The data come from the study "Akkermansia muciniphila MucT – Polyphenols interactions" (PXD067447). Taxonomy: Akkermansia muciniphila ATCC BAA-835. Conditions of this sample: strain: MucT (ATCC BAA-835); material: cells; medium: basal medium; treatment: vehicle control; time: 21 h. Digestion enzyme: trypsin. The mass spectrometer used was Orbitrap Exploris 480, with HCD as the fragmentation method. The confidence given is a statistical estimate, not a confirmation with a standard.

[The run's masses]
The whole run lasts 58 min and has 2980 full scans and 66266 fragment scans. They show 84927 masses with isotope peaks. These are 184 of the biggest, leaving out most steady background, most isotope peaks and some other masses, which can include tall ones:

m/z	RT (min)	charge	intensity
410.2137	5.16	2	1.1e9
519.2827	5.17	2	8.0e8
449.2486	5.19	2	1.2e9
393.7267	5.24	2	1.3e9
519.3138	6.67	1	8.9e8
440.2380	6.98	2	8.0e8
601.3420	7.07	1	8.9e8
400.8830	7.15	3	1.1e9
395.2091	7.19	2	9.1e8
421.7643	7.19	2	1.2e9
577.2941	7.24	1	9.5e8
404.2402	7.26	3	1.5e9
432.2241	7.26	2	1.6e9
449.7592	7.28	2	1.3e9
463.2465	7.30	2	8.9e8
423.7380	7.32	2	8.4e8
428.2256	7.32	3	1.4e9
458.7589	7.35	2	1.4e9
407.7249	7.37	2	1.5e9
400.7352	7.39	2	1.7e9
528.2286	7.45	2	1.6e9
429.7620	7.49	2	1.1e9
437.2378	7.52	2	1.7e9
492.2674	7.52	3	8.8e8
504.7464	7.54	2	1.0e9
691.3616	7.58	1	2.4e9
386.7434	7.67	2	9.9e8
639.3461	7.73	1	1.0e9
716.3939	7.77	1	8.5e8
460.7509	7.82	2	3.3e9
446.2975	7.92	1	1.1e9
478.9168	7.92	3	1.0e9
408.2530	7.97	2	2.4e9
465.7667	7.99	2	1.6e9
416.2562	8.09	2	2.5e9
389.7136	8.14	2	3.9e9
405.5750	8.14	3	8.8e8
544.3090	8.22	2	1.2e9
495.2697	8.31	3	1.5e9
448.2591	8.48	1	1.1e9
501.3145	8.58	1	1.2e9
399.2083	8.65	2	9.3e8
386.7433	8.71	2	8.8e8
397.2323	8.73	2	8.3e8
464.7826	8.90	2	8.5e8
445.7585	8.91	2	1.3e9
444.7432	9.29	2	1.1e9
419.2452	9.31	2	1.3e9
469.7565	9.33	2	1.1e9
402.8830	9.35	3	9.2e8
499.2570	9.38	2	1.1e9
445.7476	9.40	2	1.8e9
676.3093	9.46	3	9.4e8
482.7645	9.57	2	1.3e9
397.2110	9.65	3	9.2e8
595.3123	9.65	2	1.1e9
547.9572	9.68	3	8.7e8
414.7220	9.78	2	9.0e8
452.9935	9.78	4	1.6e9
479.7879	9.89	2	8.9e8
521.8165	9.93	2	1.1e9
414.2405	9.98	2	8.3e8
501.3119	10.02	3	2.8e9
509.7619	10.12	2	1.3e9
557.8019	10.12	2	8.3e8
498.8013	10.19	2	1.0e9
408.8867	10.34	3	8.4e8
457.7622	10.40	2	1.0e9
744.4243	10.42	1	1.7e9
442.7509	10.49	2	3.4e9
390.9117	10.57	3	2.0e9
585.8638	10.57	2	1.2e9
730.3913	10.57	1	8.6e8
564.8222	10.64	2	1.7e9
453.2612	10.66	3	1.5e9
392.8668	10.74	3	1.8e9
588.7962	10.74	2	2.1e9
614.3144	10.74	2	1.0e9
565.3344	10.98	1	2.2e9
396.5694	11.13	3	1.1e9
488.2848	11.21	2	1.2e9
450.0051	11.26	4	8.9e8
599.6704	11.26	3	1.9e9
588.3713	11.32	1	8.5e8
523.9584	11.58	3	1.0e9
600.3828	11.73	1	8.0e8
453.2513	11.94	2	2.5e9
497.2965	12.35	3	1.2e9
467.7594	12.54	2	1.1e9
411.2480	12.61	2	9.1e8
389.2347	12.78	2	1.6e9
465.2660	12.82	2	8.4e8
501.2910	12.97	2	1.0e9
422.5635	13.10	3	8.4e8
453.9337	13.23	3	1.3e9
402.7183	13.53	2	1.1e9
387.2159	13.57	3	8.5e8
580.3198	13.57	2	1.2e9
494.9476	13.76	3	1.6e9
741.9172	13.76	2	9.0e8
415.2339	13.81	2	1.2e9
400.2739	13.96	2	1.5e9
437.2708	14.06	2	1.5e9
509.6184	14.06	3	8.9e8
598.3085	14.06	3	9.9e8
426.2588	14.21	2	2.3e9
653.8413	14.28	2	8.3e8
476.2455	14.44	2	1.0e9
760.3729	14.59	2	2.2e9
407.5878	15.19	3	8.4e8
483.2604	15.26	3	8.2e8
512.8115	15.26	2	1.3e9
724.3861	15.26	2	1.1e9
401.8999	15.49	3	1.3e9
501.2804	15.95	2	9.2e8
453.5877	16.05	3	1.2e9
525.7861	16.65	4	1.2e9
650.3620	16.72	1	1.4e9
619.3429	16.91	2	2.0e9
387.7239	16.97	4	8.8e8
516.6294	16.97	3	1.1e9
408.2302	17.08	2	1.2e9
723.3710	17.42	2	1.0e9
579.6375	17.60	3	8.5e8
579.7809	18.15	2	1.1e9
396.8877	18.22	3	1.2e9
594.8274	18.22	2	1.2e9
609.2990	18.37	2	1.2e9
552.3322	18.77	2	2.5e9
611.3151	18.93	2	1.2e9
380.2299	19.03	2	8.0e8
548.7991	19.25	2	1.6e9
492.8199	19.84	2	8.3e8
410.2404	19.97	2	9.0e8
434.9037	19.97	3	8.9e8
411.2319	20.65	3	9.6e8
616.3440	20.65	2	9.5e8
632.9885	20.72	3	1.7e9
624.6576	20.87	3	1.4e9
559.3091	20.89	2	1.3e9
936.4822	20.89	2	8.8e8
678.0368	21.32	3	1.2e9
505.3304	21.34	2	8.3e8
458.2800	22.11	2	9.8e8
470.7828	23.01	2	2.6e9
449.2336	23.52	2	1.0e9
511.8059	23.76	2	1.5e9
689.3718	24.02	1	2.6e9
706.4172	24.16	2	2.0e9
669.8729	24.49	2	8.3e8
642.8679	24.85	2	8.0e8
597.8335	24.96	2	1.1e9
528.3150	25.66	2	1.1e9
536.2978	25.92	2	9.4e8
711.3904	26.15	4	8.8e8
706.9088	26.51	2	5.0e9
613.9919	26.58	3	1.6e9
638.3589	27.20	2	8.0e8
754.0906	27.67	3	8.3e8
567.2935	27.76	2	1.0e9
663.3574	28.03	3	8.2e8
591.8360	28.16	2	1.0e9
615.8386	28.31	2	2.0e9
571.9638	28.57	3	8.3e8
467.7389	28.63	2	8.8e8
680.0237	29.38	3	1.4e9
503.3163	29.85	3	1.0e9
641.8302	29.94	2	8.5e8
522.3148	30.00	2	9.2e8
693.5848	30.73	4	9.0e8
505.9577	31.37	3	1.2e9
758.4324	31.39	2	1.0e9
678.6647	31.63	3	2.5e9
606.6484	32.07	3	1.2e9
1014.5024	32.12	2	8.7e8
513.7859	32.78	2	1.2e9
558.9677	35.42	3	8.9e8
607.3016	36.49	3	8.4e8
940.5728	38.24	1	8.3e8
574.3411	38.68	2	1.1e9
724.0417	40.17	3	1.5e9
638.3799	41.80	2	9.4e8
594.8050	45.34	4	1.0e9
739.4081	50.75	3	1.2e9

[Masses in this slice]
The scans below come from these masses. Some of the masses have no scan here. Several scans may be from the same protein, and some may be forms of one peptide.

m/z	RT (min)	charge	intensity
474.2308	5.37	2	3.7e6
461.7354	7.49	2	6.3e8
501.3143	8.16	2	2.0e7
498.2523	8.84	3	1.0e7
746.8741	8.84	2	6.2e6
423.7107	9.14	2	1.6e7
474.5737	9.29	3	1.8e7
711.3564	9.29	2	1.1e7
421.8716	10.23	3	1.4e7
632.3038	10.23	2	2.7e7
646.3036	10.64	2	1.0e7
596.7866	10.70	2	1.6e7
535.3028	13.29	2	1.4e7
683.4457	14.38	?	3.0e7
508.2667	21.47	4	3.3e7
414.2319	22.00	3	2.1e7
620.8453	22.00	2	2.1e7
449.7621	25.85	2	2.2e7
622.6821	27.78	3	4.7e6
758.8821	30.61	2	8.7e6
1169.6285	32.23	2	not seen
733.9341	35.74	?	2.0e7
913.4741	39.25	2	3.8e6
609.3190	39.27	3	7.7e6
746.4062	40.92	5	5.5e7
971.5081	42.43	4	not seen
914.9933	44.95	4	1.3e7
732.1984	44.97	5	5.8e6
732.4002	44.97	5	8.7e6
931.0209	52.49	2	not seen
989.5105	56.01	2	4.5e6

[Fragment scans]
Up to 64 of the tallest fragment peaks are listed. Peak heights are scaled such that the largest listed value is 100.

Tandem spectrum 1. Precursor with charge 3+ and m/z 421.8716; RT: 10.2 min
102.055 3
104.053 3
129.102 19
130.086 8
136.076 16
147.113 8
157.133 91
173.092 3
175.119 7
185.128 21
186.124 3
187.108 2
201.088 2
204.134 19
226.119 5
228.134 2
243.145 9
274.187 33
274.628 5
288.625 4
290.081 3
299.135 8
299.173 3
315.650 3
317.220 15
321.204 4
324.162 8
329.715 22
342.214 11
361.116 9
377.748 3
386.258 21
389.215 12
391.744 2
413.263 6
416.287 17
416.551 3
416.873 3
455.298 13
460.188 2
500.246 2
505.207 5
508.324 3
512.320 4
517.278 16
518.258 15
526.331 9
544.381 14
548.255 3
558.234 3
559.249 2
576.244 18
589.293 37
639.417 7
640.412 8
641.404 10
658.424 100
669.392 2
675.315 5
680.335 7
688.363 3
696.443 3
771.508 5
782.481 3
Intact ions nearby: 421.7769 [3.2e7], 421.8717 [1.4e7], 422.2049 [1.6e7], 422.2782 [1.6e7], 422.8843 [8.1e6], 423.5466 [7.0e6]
Best candidate: SKC[Propionamide]DAVAEDVR [moderate]
Labelled peaks:
102.055 imm. E
175.119 y1
274.187 y2
288.625 b5++
361.116 int. C[Propionamide]DA
389.215 y3
460.188 int. C[Propionamide]DAV
500.246 y4-H2O
505.207 b4
518.258 y4
558.234 b5-H2O
576.244 b5
589.293 y5
675.315 b6
688.363 y6

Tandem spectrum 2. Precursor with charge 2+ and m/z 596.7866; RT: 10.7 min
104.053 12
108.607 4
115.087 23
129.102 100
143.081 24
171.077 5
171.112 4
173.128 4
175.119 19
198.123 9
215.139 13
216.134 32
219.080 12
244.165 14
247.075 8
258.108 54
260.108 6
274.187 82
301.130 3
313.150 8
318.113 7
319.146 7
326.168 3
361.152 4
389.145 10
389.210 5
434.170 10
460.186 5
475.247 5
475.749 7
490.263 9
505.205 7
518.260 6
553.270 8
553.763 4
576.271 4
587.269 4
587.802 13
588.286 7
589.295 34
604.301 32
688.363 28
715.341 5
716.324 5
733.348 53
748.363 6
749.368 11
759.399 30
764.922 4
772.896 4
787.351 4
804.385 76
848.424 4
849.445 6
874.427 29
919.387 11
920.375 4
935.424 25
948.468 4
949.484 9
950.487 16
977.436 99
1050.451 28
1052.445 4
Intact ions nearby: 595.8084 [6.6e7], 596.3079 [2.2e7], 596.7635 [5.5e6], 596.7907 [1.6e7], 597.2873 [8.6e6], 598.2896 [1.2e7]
Best candidate: SKCDAVAEDVR [very strong]
Labelled peaks:
175.119 y1
198.123 b2-H2O
216.134 b2
274.187 y2
301.130 b3-H2O
319.146 b3
389.210 y3
434.170 b4
505.205 b5
518.260 y4
553.270 y10++
589.295 y5
688.363 y6
759.399 y7
874.427 y8
919.387 b9
977.436 y9
Probable second peptide in the scan: AADMAENSEVR [z=2] - b2 143.081, b3 258.108, b5 460.186, y4 490.263, y5 604.301, y6 733.348, y7 804.385, y8 935.424, y9 1050.451

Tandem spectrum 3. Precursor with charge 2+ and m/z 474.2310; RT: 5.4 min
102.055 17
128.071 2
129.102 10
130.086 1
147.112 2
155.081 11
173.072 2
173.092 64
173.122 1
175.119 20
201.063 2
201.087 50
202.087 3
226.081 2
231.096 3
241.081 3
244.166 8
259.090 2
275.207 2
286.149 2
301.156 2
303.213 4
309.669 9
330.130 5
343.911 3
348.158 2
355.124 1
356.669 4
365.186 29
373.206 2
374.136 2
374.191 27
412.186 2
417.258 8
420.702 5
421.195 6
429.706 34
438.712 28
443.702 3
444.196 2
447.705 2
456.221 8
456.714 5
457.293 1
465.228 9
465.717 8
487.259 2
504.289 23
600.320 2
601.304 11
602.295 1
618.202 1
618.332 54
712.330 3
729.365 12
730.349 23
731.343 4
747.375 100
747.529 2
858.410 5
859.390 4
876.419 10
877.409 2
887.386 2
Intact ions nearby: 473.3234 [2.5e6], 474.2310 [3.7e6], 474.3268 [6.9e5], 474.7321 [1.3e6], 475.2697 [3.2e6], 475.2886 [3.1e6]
Best candidate: AEENSNKR [very strong]
Labelled peaks:
102.055 imm. E
173.092 a2
175.119 y1
201.087 b2
231.096 int. EE-CO
241.081 int. EE-H2O
259.090 int. EE
301.156 y5-NH3++
303.213 y2
309.669 y5++
330.130 b3
365.186 y6-H2O++
374.191 y6++
417.258 y3
429.706 y7-H2O++
438.712 y7++
465.228 precursor-H2O++
465.717 precursor-NH3++
487.259 y4-NH3
504.289 y4
600.320 y5-H2O
601.304 y5-NH3
618.332 y5
729.365 y6-H2O
730.349 y6-NH3
747.375 y6
858.410 y7-H2O
859.390 y7-NH3
876.419 y7

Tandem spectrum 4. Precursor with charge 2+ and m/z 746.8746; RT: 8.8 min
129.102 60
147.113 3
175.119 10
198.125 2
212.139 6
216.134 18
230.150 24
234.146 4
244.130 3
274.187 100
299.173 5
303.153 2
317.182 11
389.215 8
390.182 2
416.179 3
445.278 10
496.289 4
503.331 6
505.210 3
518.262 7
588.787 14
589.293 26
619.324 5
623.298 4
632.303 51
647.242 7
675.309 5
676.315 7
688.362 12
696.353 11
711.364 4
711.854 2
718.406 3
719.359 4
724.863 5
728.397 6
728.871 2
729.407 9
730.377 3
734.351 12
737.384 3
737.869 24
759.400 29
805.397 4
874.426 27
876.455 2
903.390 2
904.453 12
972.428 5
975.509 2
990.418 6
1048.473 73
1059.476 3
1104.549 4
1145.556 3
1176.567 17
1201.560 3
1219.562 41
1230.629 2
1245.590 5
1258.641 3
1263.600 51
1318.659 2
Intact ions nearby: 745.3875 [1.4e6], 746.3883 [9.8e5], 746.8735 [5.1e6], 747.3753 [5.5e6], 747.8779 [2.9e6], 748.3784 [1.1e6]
Compared with scan 2, this peptide measures about 300.18 Da heavier. Shared peaks include that scan's y1, y2, y3, y4, y5, y6, y7 and y8. Shifted by that mass: scan 2's b3 to 619.324 (b5 here), b4 to 734.351 (b6 here), b9 to 1219.562 (b11 here).
Best candidate: TKSKC[Propionamide]DAVAEDVR [strong]
Labelled peaks:
175.119 y1
198.125 int. KS-H2O
212.139 b2-H2O
216.134 int. KS
230.150 b2
274.187 y2
299.173 b3-H2O
317.182 b3
389.215 y3
390.182 int. SKC[Propionamide]
445.278 b4
505.210 int. SKC[Propionamide]D
518.262 y4
588.787 y10++
589.293 y5
619.324 b5
623.298 y11-H2O++
632.303 y11++
688.362 y6
696.353 y12++
734.351 b6
737.869 precursor-H2O++
759.400 y7
874.426 y8
876.455 a8
904.453 b8
1048.473 y9
1176.567 y10
1201.560 b11-H2O
1219.562 b11
1245.590 y11-H2O
1263.600 y11

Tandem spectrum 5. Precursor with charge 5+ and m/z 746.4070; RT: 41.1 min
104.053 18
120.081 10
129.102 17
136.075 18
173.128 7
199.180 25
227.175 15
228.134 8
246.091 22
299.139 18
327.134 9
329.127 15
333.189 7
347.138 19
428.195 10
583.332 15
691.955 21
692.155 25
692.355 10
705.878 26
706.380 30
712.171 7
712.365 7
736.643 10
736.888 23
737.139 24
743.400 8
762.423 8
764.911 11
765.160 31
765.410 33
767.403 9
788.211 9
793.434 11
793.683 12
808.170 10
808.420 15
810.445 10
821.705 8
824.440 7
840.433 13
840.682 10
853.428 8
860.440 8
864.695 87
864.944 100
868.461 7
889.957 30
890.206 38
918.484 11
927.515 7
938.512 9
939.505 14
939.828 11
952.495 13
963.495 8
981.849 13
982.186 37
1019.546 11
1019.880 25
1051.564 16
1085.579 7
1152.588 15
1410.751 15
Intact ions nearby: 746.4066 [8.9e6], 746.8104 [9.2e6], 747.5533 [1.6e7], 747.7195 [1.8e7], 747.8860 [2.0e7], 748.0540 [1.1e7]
Best candidate: MNTVLIIGAGGVGHVVANKC[Propionamide]AQLPDIFQNIHLASR [very weak]
Labelled peaks:
104.053 imm. M
120.081 imm. F
246.091 b2
329.127 b3-H2O
333.189 y3
347.138 b3
428.195 b4-H2O
583.332 y5
705.878 y12++
706.380 y12++ iso1
762.423 y13++
793.434 y7-NH3
938.512 y8
981.849 y28+++
982.186 y28+++ iso1
1019.546 y29+++
1019.880 y29+++ iso1
1085.579 y9
1410.751 y12

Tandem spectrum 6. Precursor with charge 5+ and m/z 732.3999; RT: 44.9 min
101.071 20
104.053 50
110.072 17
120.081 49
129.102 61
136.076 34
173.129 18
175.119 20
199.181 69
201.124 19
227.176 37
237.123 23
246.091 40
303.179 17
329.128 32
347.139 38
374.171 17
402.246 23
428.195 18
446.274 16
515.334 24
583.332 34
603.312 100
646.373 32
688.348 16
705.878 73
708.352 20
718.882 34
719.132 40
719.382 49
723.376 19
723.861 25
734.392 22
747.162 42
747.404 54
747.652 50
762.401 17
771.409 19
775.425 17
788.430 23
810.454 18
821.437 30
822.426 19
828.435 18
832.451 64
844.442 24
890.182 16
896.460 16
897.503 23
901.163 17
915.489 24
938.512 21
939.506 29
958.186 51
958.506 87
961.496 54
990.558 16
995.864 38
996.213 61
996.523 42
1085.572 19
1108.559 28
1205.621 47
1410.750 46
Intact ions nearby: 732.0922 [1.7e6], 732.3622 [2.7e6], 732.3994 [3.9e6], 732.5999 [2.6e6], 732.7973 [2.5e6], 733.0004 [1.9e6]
Best candidate: MNTVLIIGAGGVGHVVANKCAQLPDIFQNIHLASR selected as M+1 [strong]
Labelled peaks:
101.071 imm. Q
104.053 imm. M
110.072 imm. H
120.081 imm. F
175.119 y1
246.091 b2
329.128 b3-H2O
347.139 b3
428.195 b4-H2O
446.274 y4
583.332 y5
705.878 y12++
810.454 y7
844.442 y23+++
915.489 y26+++
938.512 y8
958.186 y28+++
995.864 y29+++
1085.572 y9
1410.750 y12

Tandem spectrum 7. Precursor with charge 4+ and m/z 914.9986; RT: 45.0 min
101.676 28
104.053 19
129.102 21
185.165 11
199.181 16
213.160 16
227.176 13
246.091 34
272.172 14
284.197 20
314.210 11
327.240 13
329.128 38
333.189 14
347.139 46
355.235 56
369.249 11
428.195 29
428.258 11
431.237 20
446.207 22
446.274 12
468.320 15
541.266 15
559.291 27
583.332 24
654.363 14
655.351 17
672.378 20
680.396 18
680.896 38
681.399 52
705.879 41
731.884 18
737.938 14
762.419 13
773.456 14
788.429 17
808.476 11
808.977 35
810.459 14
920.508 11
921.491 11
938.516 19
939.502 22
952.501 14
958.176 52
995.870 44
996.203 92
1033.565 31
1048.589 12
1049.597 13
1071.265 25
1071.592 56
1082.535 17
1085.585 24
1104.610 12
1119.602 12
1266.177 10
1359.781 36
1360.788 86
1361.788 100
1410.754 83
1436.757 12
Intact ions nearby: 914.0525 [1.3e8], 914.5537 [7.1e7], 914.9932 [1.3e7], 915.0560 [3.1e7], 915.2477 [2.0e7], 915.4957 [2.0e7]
Best candidate: MNTVLIIGAGGVGHVVANKCAQLPDIFQNIHLASR [strong]
Labelled peaks:
104.053 imm. M
199.181 int. LI-CO
227.176 int. LI
246.091 b2
314.210 int. TVL
329.128 b3-H2O
333.189 y3
347.139 b3
428.195 b4-H2O
428.258 y4-H2O
446.207 b4
446.274 y4
559.291 b5
583.332 y5
654.363 b6-H2O
655.351 b6-NH3
672.378 b6
705.879 y12++
762.419 y13++
810.459 y7
920.508 y8-H2O
921.491 y8-NH3
938.516 y8
958.176 y28+++
995.870 y29+++
996.203 y29+++ iso1
1033.565 y30+++
1071.265 y31+++
1071.592 y31+++ iso1
1085.585 y9
1119.602 y20++
1266.177 y23++
1410.754 y12
1436.757 y28++
Probable second peptide in the scan: IVAALPTIKFLLDQGAR [z=2] - b2 213.160, b3 284.197, b4 355.235, y4 431.237, b5 468.320

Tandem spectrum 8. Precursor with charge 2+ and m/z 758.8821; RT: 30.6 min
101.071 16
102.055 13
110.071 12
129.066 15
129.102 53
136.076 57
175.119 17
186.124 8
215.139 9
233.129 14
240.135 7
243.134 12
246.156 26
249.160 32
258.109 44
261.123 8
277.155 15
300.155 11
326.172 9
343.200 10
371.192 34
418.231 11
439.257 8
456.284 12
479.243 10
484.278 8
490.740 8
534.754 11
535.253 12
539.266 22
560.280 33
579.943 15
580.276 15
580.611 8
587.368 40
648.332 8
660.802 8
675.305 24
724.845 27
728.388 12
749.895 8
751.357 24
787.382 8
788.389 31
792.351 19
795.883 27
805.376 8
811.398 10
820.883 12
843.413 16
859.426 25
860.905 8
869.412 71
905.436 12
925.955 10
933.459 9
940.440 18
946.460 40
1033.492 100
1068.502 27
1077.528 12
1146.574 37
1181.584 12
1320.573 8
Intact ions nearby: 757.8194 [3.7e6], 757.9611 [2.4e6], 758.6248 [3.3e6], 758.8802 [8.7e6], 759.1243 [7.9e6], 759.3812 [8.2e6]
Best candidate: AGELLSSALDGAADAR [very strong]
Labelled peaks:
101.071 a2
102.055 imm. E
129.066 b2
175.119 y1
246.156 y2
258.109 b3
300.155 int. GEL
343.200 a4
371.192 b4
456.284 a5
484.278 b5
560.280 y6
675.305 y7
788.389 y8
859.426 y9
946.460 y10
1033.492 y11
1146.574 y12

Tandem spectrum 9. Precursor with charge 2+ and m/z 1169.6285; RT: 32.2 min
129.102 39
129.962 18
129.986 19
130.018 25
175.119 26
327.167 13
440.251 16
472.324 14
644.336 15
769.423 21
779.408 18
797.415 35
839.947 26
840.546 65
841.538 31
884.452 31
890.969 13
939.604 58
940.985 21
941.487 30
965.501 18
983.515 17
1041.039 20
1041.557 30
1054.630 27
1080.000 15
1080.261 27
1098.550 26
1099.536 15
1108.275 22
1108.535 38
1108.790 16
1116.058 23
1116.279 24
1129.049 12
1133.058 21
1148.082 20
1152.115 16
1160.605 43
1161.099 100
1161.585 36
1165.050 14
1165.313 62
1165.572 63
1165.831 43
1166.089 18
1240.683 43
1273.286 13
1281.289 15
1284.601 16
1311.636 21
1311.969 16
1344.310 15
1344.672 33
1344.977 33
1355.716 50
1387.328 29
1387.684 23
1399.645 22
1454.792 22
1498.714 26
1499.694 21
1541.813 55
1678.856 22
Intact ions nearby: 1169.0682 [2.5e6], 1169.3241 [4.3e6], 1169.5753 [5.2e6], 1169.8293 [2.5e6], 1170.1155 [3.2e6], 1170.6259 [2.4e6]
Best candidate: TGVSITTHSVDADDVPATVALIR [strong]
Labelled peaks:
175.119 y1
327.167 b4-H2O
440.251 b5-H2O
472.324 y4
769.423 a8
779.408 b8-H2O
797.415 b8
839.947 y16++
840.546 y8
884.452 b9
939.604 y9
940.985 y18++
941.487 y18++ iso1
965.501 b10-H2O
983.515 b10
1041.039 y20++
1054.630 y10
1098.550 b11
1160.605 precursor-H2O++
1161.099 precursor-NH3++
1240.683 y12
1284.601 b13
1355.716 y13
1399.645 b14
1454.792 y14
1498.714 b15
1541.813 y15
1678.856 y16

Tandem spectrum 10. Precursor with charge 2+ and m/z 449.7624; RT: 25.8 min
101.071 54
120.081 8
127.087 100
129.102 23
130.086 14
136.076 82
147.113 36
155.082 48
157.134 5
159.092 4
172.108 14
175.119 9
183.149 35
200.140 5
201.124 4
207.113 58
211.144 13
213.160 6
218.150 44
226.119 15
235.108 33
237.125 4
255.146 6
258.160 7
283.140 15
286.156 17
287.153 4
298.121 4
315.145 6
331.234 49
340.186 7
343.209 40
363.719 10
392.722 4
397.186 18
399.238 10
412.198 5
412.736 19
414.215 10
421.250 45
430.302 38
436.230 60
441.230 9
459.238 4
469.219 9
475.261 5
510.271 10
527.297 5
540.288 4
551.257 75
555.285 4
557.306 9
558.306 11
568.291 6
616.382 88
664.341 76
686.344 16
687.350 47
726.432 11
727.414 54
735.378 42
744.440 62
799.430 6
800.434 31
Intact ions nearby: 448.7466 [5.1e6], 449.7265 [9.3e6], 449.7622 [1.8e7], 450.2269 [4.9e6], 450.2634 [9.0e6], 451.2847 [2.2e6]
Best candidate: GPQWVLAK [very strong]
Labelled peaks:
101.071 imm. Q
127.087 a2
129.102 y1-H2O
130.086 y1-NH3
147.113 y1
155.082 b2
159.092 imm. W
200.140 y2-H2O
201.124 y2-NH3
213.160 int. VL
218.150 y2
226.119 int. PQ
255.146 a3
258.160 int. WV-CO
283.140 b3
286.156 int. WV
287.153 int. QW-CO
315.145 int. QW
331.234 y3
399.238 int. WVL
412.198 int. PQW
412.736 y7-NH3++
414.215 int. QWV
421.250 y7++
430.302 y4
469.219 b4
527.297 int. QWVL
551.257 b5-NH3
568.291 b5
616.382 y5
664.341 b6-NH3
727.414 y6-NH3
735.378 b7-NH3
744.440 y6

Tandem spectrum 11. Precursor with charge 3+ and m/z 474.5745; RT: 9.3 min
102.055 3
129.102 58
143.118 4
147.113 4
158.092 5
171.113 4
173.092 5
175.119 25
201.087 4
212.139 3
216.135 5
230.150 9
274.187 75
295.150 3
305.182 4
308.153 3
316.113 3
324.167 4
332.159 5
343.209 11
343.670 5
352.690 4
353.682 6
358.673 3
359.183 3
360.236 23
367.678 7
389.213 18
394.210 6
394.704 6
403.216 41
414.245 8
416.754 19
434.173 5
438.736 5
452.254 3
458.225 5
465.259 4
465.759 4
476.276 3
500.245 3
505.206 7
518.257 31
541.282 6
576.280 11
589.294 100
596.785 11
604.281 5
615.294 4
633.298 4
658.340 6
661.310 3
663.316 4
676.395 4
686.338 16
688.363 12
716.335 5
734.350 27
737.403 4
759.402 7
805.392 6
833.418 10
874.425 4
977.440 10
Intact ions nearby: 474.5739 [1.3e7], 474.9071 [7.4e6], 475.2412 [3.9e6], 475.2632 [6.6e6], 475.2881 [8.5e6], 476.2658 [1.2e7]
Relative to scan 4, this peptide measures about 71.03 Da lighter. Shared peaks include that scan's y1, y2, y3, y4, y5, y6, y7 and y8. Moved by the same mass, divided by the ion's charge: scan 4's b6 to 663.316, b8 to 833.418, y9 to 977.440, y11++ to 596.785.
Best candidate: TKSKCDAVAEDVR [very strong]
Labelled peaks:
102.055 imm. E
143.118 int. AV-CO
158.092 y1-NH3
171.113 int. AV
173.092 int. AE-CO
175.119 y1
201.087 int. AE
212.139 b2-H2O
216.135 int. KS
230.150 b2
274.187 y2
295.150 y5++
316.113 int. AED
332.159 b6++
358.673 b7-H2O++
367.678 b7++
389.213 y3
434.173 int. SKCD
500.245 y4-H2O
518.257 y4
589.294 y5
596.785 y11++
615.294 b12-H2O++
663.316 b6
688.363 y6
716.335 b7-H2O
734.350 b7
759.402 y7
833.418 b8
874.425 y8
977.440 y9

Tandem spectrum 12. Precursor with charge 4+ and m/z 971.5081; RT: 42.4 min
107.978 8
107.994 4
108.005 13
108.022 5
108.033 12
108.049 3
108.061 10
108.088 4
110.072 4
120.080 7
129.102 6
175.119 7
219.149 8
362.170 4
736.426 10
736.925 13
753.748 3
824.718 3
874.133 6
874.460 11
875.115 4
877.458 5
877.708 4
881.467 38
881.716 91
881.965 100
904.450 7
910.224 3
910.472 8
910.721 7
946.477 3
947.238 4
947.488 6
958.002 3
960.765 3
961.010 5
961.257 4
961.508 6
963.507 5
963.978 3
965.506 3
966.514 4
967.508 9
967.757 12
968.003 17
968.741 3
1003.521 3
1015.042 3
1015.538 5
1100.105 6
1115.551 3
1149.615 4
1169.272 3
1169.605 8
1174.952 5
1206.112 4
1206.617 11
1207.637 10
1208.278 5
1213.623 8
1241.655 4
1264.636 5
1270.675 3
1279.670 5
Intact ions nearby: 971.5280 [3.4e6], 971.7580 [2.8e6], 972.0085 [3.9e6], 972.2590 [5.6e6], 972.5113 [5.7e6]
Best candidate: not identified

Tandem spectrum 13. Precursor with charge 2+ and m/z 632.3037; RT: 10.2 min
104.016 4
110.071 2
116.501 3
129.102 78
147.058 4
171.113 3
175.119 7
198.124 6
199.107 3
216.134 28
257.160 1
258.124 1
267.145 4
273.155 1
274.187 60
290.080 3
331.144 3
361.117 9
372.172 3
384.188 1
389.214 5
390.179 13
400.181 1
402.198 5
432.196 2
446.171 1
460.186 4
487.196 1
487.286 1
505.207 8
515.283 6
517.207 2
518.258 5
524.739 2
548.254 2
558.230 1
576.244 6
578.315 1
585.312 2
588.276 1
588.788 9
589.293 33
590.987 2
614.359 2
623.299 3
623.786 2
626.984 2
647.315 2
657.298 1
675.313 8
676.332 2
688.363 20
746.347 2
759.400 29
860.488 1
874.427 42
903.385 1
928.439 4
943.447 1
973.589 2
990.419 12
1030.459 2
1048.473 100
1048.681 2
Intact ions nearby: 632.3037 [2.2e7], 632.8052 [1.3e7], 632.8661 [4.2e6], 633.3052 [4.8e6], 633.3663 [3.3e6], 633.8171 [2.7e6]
Against scan 2, this peptide measures about 71.03 Da heavier. Recurring here: that scan's y1, y2, y3, y4, y5, y6, y7 and y8. Shifted by that mass: scan 2's b3 to 390.179, b4 to 505.207, b5 to 576.244, b9 to 990.419, y9 to 1048.473.
Best candidate: SKC[Propionamide]DAVAEDVR [strong]
Labelled peaks:
171.113 int. AV
175.119 y1
198.124 b2-H2O
199.107 b2-NH3
216.134 b2
257.160 y2-NH3
274.187 y2
290.080 int. C[Propionamide]D
361.117 int. C[Propionamide]DA
372.172 b3-H2O
389.214 y3
390.179 b3
460.186 int. C[Propionamide]DAV
487.196 b4-H2O
505.207 b4
518.258 y4
524.739 y9++
558.230 b5-H2O
576.244 b5
588.788 y10++
589.293 y5
623.299 precursor-H2O++
623.786 precursor-NH3++
647.315 a6
657.298 b6-H2O
675.313 b6
688.363 y6
746.347 b7
759.400 y7
874.427 y8
990.419 b9
1030.459 y9-H2O
1048.473 y9

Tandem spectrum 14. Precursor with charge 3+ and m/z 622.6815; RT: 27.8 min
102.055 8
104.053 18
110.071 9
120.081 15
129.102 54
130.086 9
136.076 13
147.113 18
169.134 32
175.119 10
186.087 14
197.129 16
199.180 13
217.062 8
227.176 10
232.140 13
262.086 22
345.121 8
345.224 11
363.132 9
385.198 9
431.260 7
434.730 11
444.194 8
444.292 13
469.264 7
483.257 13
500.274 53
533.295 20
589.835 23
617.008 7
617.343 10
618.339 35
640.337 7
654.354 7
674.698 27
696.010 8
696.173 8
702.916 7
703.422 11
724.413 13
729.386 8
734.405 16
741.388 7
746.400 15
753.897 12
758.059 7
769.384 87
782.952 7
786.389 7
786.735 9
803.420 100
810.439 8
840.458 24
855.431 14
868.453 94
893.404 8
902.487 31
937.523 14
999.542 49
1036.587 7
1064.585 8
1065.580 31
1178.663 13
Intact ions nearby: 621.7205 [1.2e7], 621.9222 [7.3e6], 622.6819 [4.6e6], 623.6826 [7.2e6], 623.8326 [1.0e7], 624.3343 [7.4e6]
Best candidate: M[Oxidation]NTVLIIGAGGVGHVVANK [very strong]
Labelled peaks:
104.053 imm. M
110.071 imm. H
129.102 y1-H2O
130.086 y1-NH3
147.113 y1
186.087 int. GAG
262.086 b2
345.121 b3-H2O
363.132 b3
431.260 y4
444.194 b4-H2O
469.264 y10++
533.295 y12++
589.835 y13++
617.008 precursor-NH3+++
617.343 precursor-NH3+++ iso1
702.916 y15++
703.422 y15++ iso1
724.413 y7
840.458 b8-H2O
937.523 y10
1065.580 y12
1178.663 y13

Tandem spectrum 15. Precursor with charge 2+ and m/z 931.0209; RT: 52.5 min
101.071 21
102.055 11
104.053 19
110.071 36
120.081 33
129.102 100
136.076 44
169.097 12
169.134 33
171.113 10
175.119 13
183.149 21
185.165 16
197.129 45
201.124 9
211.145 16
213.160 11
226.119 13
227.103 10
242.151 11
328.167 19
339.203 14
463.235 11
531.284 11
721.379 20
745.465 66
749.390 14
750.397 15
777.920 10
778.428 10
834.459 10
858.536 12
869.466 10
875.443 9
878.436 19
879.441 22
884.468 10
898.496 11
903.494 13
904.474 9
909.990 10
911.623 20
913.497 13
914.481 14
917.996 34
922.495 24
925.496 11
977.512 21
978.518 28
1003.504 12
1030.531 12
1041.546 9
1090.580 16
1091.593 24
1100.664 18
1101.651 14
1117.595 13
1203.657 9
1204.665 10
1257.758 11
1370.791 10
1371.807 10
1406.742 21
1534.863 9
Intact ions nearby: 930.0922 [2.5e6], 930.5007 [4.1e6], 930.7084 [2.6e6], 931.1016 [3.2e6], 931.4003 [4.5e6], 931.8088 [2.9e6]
Best candidate: PVMYNGVEIIPLQFLK [moderate]
Labelled peaks:
101.071 imm. Q
102.055 imm. E
104.053 imm. M
120.081 imm. F
129.102 y1-H2O
136.076 imm. Y
169.134 a2
197.129 b2
328.167 b3
339.203 int. PLQ
745.465 y6
858.536 y7
922.495 precursor-NH3++
1003.504 b9
1100.664 y9
1370.791 y12

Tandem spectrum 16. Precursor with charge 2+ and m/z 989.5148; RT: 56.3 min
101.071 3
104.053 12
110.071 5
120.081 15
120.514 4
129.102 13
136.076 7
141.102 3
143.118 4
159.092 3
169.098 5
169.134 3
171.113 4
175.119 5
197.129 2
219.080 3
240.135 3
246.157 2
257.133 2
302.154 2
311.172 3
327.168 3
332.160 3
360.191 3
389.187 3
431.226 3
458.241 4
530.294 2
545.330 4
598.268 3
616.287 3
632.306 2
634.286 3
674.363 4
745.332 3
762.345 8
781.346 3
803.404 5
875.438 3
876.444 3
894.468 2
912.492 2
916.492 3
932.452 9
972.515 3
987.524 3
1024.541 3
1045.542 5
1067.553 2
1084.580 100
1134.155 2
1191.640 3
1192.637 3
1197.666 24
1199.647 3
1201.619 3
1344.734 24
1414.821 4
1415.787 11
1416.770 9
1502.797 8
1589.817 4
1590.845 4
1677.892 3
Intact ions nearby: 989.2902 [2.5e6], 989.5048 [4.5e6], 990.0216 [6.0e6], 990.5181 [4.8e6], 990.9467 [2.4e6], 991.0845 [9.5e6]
Best candidate: GLMSSSAFLPALEEWLAR [very strong]
Labelled peaks:
104.053 imm. M
120.081 imm. F
141.102 int. PA-CO
143.118 a2
159.092 imm. W
169.098 int. PA
171.113 b2
175.119 y1
219.080 int. MS
246.157 y2
302.154 b3
389.187 b4
634.286 b7
674.363 y5
781.346 b8
803.404 y6
916.492 y7
987.524 y8
1067.553 y9-NH3
1084.580 y9
1197.666 y10
1344.734 y11
1415.787 y12
1502.797 y13
1589.817 y14

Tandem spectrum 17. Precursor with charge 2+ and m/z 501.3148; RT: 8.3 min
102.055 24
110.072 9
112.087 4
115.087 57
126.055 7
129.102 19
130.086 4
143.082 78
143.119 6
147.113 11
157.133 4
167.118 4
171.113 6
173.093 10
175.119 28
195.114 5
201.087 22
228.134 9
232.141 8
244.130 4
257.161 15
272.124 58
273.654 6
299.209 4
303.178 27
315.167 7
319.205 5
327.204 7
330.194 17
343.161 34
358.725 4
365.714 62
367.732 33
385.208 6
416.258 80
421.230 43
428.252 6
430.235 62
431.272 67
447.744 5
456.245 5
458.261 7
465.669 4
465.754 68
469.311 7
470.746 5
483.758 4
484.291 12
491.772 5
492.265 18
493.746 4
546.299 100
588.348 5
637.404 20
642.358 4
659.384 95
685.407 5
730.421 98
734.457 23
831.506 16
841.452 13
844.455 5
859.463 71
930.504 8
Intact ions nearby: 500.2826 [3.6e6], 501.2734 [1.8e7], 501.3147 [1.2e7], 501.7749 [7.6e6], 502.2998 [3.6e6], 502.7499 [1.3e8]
Best candidate: VAPPPAPPKK [strong]
Labelled peaks:
129.102 y1-H2O
130.086 y1-NH3
143.119 a2
147.113 y1
171.113 b2
319.205 y6++
367.732 y7++
416.258 y8++
469.311 y4
637.404 y6
734.457 y7
831.506 y8
Probable second peptide in the scan: AAEALDKAGR [z=2] - b2 143.082, y1 175.119, y2 232.141, b3 272.124, y3 303.178, b4 343.161, y4 431.272, b5 456.245, y5 546.299, y6 659.384, y7 730.421, y8 859.463, y9 930.504

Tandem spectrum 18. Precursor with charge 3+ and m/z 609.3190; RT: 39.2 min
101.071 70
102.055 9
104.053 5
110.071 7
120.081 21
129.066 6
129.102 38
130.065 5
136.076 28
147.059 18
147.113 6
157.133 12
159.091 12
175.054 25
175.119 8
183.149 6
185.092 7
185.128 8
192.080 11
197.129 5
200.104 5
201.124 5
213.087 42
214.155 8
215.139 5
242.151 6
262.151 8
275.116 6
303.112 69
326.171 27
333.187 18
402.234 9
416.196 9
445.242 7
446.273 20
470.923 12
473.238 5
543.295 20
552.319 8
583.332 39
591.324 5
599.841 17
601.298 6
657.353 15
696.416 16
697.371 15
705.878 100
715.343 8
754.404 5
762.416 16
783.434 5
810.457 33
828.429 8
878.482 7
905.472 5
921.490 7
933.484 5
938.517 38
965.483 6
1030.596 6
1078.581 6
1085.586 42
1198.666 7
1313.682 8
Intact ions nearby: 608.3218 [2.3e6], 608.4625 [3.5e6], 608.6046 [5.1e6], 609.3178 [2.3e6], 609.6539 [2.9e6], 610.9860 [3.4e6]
Relative to scan 7, the neutral mass is about 1831.03 Da lighter. Recurring here: that scan's y3, y4, y5, y7, y8, y9, y12++ and y13++.
Best candidate: CAQLPDIFQNIHLASR [very strong]
Labelled peaks:
101.071 imm. Q
110.071 imm. H
120.081 imm. F
147.059 a2
157.133 int. LA-CO
175.054 b2
175.119 y1
185.092 int. PD-CO
185.128 int. LA
200.104 int. AQ
213.087 int. PD
214.155 int. QL-CO
242.151 int. QL
262.151 y2
275.116 a3
303.112 b3
326.171 int. LPD
333.187 y3
416.196 b4
446.273 y4
473.238 int. PDIF
543.295 y9++
583.332 y5
591.324 y10-NH3++
599.841 y10++
601.298 int. PDIFQ
657.353 y11++
696.416 y6
697.371 y12-NH3++
705.878 y12++
715.343 int. PDIFQN
762.416 y13++
810.457 y7
921.490 y8-NH3
938.517 y8
1085.586 y9
1198.666 y10

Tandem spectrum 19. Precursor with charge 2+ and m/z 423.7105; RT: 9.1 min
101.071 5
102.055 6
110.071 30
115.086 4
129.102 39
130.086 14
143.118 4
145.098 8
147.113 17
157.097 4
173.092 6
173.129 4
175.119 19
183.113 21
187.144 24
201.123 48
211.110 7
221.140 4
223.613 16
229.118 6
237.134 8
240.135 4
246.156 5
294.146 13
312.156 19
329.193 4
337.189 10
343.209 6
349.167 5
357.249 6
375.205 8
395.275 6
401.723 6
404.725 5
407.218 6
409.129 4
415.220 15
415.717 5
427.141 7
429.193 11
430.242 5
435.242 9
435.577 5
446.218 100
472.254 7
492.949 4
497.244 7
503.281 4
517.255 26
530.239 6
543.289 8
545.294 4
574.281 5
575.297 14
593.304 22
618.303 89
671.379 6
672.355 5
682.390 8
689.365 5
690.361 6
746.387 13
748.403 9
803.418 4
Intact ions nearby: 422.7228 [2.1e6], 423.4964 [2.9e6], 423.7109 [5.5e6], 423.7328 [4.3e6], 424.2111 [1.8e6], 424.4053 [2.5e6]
Best candidate: EVTAPC[Propionamide]R [moderate]
Labelled peaks:
102.055 a1
145.098 int. TA-CO
173.092 int. TA
175.119 y1
201.123 a2
211.110 b2-H2O
229.118 b2
312.156 b3-H2O
349.167 y2
429.193 y3-NH3
446.218 y3
517.255 y4
618.303 y5

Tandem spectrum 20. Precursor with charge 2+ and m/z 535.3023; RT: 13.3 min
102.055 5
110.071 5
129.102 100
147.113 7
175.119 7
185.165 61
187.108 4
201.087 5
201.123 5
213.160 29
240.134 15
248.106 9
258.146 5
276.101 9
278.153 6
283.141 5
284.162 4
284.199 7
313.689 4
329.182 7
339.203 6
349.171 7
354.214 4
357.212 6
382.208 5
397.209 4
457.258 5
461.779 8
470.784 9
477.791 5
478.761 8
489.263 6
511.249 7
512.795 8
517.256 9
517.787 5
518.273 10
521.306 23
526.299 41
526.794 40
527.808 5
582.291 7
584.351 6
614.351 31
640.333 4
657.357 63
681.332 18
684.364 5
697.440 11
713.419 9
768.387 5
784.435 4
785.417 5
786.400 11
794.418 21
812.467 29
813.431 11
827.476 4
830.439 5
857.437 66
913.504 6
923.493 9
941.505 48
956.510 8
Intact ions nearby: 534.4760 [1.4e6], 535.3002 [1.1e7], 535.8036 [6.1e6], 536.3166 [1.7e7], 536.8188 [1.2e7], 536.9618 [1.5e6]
Best candidate: LVAEPANVEK [strong]
Labelled peaks:
102.055 imm. E
129.102 y1-H2O
147.113 y1
185.165 a2
201.087 int. AE
213.160 b2
258.146 y2-H2O
283.141 int. PAN
284.199 b3
329.182 y6++
357.212 y3-H2O
382.208 int. PANV
397.209 int. VAEP
478.761 y9++
489.263 y4
511.249 int. PANVE
640.333 y6-NH3
657.357 y6
768.387 y7-H2O
786.400 y7
857.437 y8
956.510 y9

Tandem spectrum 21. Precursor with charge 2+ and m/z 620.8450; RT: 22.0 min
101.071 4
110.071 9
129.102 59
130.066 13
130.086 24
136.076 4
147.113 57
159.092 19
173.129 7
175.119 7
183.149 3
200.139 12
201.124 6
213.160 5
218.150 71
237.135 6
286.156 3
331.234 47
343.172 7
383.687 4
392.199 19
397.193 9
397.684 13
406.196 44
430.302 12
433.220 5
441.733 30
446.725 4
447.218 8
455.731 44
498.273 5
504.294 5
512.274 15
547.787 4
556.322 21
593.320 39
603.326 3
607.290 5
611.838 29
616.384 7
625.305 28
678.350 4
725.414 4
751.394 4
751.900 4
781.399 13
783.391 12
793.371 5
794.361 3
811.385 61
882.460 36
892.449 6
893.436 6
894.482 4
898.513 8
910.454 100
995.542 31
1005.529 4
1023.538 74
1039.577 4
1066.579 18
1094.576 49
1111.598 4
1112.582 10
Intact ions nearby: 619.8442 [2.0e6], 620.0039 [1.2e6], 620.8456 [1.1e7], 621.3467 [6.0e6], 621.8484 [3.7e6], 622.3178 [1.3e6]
Relative to scan 10, the neutral mass is about 342.17 Da heavier. The peaks in common include scan 10's y1, y2, y3, y4 and y5. Shifted by that mass: scan 10's b3 to 625.305 (b6 here), b4 to 811.385 (b7 here), b5 to 910.454 (b8 here).
Best candidate: EGRGPQWVLAK [very strong]
Labelled peaks:
101.071 imm. Q
129.102 y1-H2O
130.086 y1-NH3
147.113 y1
159.092 imm. W
200.139 y2-H2O
201.124 y2-NH3
213.160 int. VL
218.150 y2
286.156 int. WV
331.234 y3
343.172 b3
397.193 b7-H2O++
397.684 b7-NH3++
406.196 b7++
430.302 y4
446.725 b8-H2O++
447.218 b8-NH3++
455.731 b8++
512.274 b9++
547.787 b10++
556.322 y10++
607.290 b6-H2O
611.838 precursor-H2O++
616.384 y5
625.305 b6
783.391 a7
793.371 b7-H2O
794.361 b7-NH3
811.385 b7
882.460 a8
892.449 b8-H2O
898.513 y8
910.454 b8
995.542 a9
1005.529 b9-H2O
1023.538 b9
1066.579 a10
1094.576 b10

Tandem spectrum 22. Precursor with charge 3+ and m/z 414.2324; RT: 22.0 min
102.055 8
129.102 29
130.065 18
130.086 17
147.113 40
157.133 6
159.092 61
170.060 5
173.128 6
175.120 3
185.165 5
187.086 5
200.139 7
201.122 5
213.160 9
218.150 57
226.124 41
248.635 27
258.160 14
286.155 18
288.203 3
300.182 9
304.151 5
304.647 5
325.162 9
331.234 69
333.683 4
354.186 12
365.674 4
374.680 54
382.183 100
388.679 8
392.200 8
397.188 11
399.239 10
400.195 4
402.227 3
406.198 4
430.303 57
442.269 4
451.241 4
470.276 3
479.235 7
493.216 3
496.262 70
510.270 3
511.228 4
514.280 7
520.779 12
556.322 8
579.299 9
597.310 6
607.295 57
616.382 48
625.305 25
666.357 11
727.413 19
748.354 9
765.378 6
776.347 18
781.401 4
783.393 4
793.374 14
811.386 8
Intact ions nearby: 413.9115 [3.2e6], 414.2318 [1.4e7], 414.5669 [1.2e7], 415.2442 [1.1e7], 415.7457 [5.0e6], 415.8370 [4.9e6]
The same neutral mass as scan 21, in a different charge state and at about the same time. Recurring here: scan 21's b7, b7++, y1, y2, y3, y4, y5 and y10++.
Best candidate: EGRGPQWVLAK [very strong]
Labelled peaks:
102.055 a1
129.102 y1-H2O
130.086 y1-NH3
147.113 y1
159.092 imm. W
185.165 int. VL-CO
200.139 y2-H2O
201.122 y2-NH3
213.160 int. VL
218.150 y2
258.160 int. WV-CO
286.155 int. WV
300.182 y5-NH3++
304.151 b6-H2O++
325.162 b3-H2O
331.234 y3
382.183 b4-H2O
397.188 b7-H2O++
399.239 int. WVL
400.195 b4
406.198 b7++
430.303 y4
470.276 int. WVLA
479.235 b5-H2O
556.322 y10++
597.310 a6
607.295 b6-H2O
616.382 y5
625.305 b6
727.413 y6-NH3
783.393 a7
793.374 b7-H2O
811.386 b7

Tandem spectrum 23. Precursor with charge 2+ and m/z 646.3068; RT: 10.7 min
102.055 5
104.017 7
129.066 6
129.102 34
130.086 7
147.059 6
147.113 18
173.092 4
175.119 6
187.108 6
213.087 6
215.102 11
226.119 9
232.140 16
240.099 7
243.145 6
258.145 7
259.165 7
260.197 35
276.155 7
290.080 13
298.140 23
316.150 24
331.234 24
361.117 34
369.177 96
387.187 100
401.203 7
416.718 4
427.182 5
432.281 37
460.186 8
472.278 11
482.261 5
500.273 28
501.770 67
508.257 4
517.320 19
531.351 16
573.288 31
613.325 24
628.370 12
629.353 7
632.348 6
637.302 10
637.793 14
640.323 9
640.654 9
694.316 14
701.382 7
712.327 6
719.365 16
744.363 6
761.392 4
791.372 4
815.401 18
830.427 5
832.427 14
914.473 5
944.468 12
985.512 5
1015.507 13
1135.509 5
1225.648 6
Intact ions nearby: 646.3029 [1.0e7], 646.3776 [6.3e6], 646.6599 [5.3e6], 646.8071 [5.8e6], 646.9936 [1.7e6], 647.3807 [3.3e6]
Best candidate: C[Propionamide]DAVAEDVRSR [moderate]
Labelled peaks:
102.055 imm. E
147.059 a1
175.119 y1
290.080 b2
361.117 b3
416.718 y7++
460.186 b4
501.770 y9++
517.320 y4
632.348 y5
637.302 precursor-H2O++
637.793 precursor-NH3++
744.363 y6-NH3
761.392 y6
815.401 y7-NH3
832.427 y7
914.473 y8-NH3
985.512 y9-NH3

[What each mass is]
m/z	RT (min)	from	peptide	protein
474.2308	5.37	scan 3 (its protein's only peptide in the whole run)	AEENSNKR	Polysaccharide biosynthesis protein (B2UPM7) (rests on one peptide)
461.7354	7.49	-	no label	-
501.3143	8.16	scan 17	VAPPPAPPKK	TIGR03790 family protein (B2UM94)
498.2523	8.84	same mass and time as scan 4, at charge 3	TKSKC[Propionamide]DAVAEDVR	Saccharopine dehydrogenase (B2ULU8)
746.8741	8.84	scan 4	TKSKC[Propionamide]DAVAEDVR	Saccharopine dehydrogenase (B2ULU8)
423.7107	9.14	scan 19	EVTAPC[Propionamide]R (uncertain)	Saccharopine dehydrogenase (B2ULU8), if the peptide is right
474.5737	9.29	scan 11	TKSKCDAVAEDVR	Saccharopine dehydrogenase (B2ULU8)
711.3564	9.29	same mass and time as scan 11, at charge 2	TKSKCDAVAEDVR	Saccharopine dehydrogenase (B2ULU8)
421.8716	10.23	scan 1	SKC[Propionamide]DAVAEDVR (uncertain)	Saccharopine dehydrogenase (B2ULU8), if the peptide is right
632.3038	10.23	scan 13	SKC[Propionamide]DAVAEDVR	Saccharopine dehydrogenase (B2ULU8)
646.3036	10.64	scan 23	C[Propionamide]DAVAEDVRSR (uncertain)	Saccharopine dehydrogenase (B2ULU8), if the peptide is right
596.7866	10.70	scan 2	SKCDAVAEDVR	Saccharopine dehydrogenase (B2ULU8)
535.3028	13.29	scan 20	LVAEPANVEK	TIGR03790 family protein (B2UM94)
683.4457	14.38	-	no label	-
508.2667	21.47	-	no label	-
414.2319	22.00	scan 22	EGRGPQWVLAK	2-oxoisovalerate dehydrogenase subunit alpha (B2UQI5)
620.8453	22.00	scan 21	EGRGPQWVLAK	2-oxoisovalerate dehydrogenase subunit alpha (B2UQI5)
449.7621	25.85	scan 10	GPQWVLAK	2-oxoisovalerate dehydrogenase subunit alpha (B2UQI5)
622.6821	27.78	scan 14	M[Oxidation]NTVLIIGAGGVGHVVANK	Saccharopine dehydrogenase (B2ULU8)
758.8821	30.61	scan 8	AGELLSSALDGAADAR	TIGR03790 family protein (B2UM94)
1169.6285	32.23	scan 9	TGVSITTHSVDADDVPATVALIR	Saccharopine dehydrogenase (B2ULU8)
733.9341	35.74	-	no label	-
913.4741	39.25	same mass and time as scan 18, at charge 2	CAQLPDIFQNIHLASR	Saccharopine dehydrogenase (B2ULU8)
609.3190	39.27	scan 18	CAQLPDIFQNIHLASR	Saccharopine dehydrogenase (B2ULU8)
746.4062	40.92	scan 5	MNTVLIIGAGGVGHVVANKC[Propionamide]AQLPDIFQNIHLASR (only a guess)	Saccharopine dehydrogenase (B2ULU8), if the peptide is right
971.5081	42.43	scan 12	no label	-
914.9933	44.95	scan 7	MNTVLIIGAGGVGHVVANKCAQLPDIFQNIHLASR	Saccharopine dehydrogenase (B2ULU8)
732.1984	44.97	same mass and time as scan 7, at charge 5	MNTVLIIGAGGVGHVVANKCAQLPDIFQNIHLASR	Saccharopine dehydrogenase (B2ULU8)
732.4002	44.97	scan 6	MNTVLIIGAGGVGHVVANKCAQLPDIFQNIHLASR selected as M+1	Saccharopine dehydrogenase (B2ULU8)
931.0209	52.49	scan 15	PVMYNGVEIIPLQFLK (uncertain)	Saccharopine dehydrogenase (B2ULU8), if the peptide is right
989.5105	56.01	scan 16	GLMSSSAFLPALEEWLAR	TIGR03790 family protein (B2UM94)

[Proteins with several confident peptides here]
- Scans 2, 4, 6, 7, 9, 11, 13, 14 and 18: 6 peptides of Saccharopine dehydrogenase (Amuc_0148, B2ULU8). These scans cover residues 1-48 and 51-73 of its 409 residues. Scans 1, 5, 15, 19 and 23 may belong here too.
- Scans 8, 16, 17 and 20: 4 peptides of TIGR03790 family protein (Amuc_0199, B2UM94). These scans cover residues 196-205, 439-454 and 485-512 of its 512 residues.
- Scans 10, 21 and 22: 2 peptides of 2-oxoisovalerate dehydrogenase subunit alpha (Amuc_0887, B2UQI5). These scans cover residues 215-225 of its 312 residues.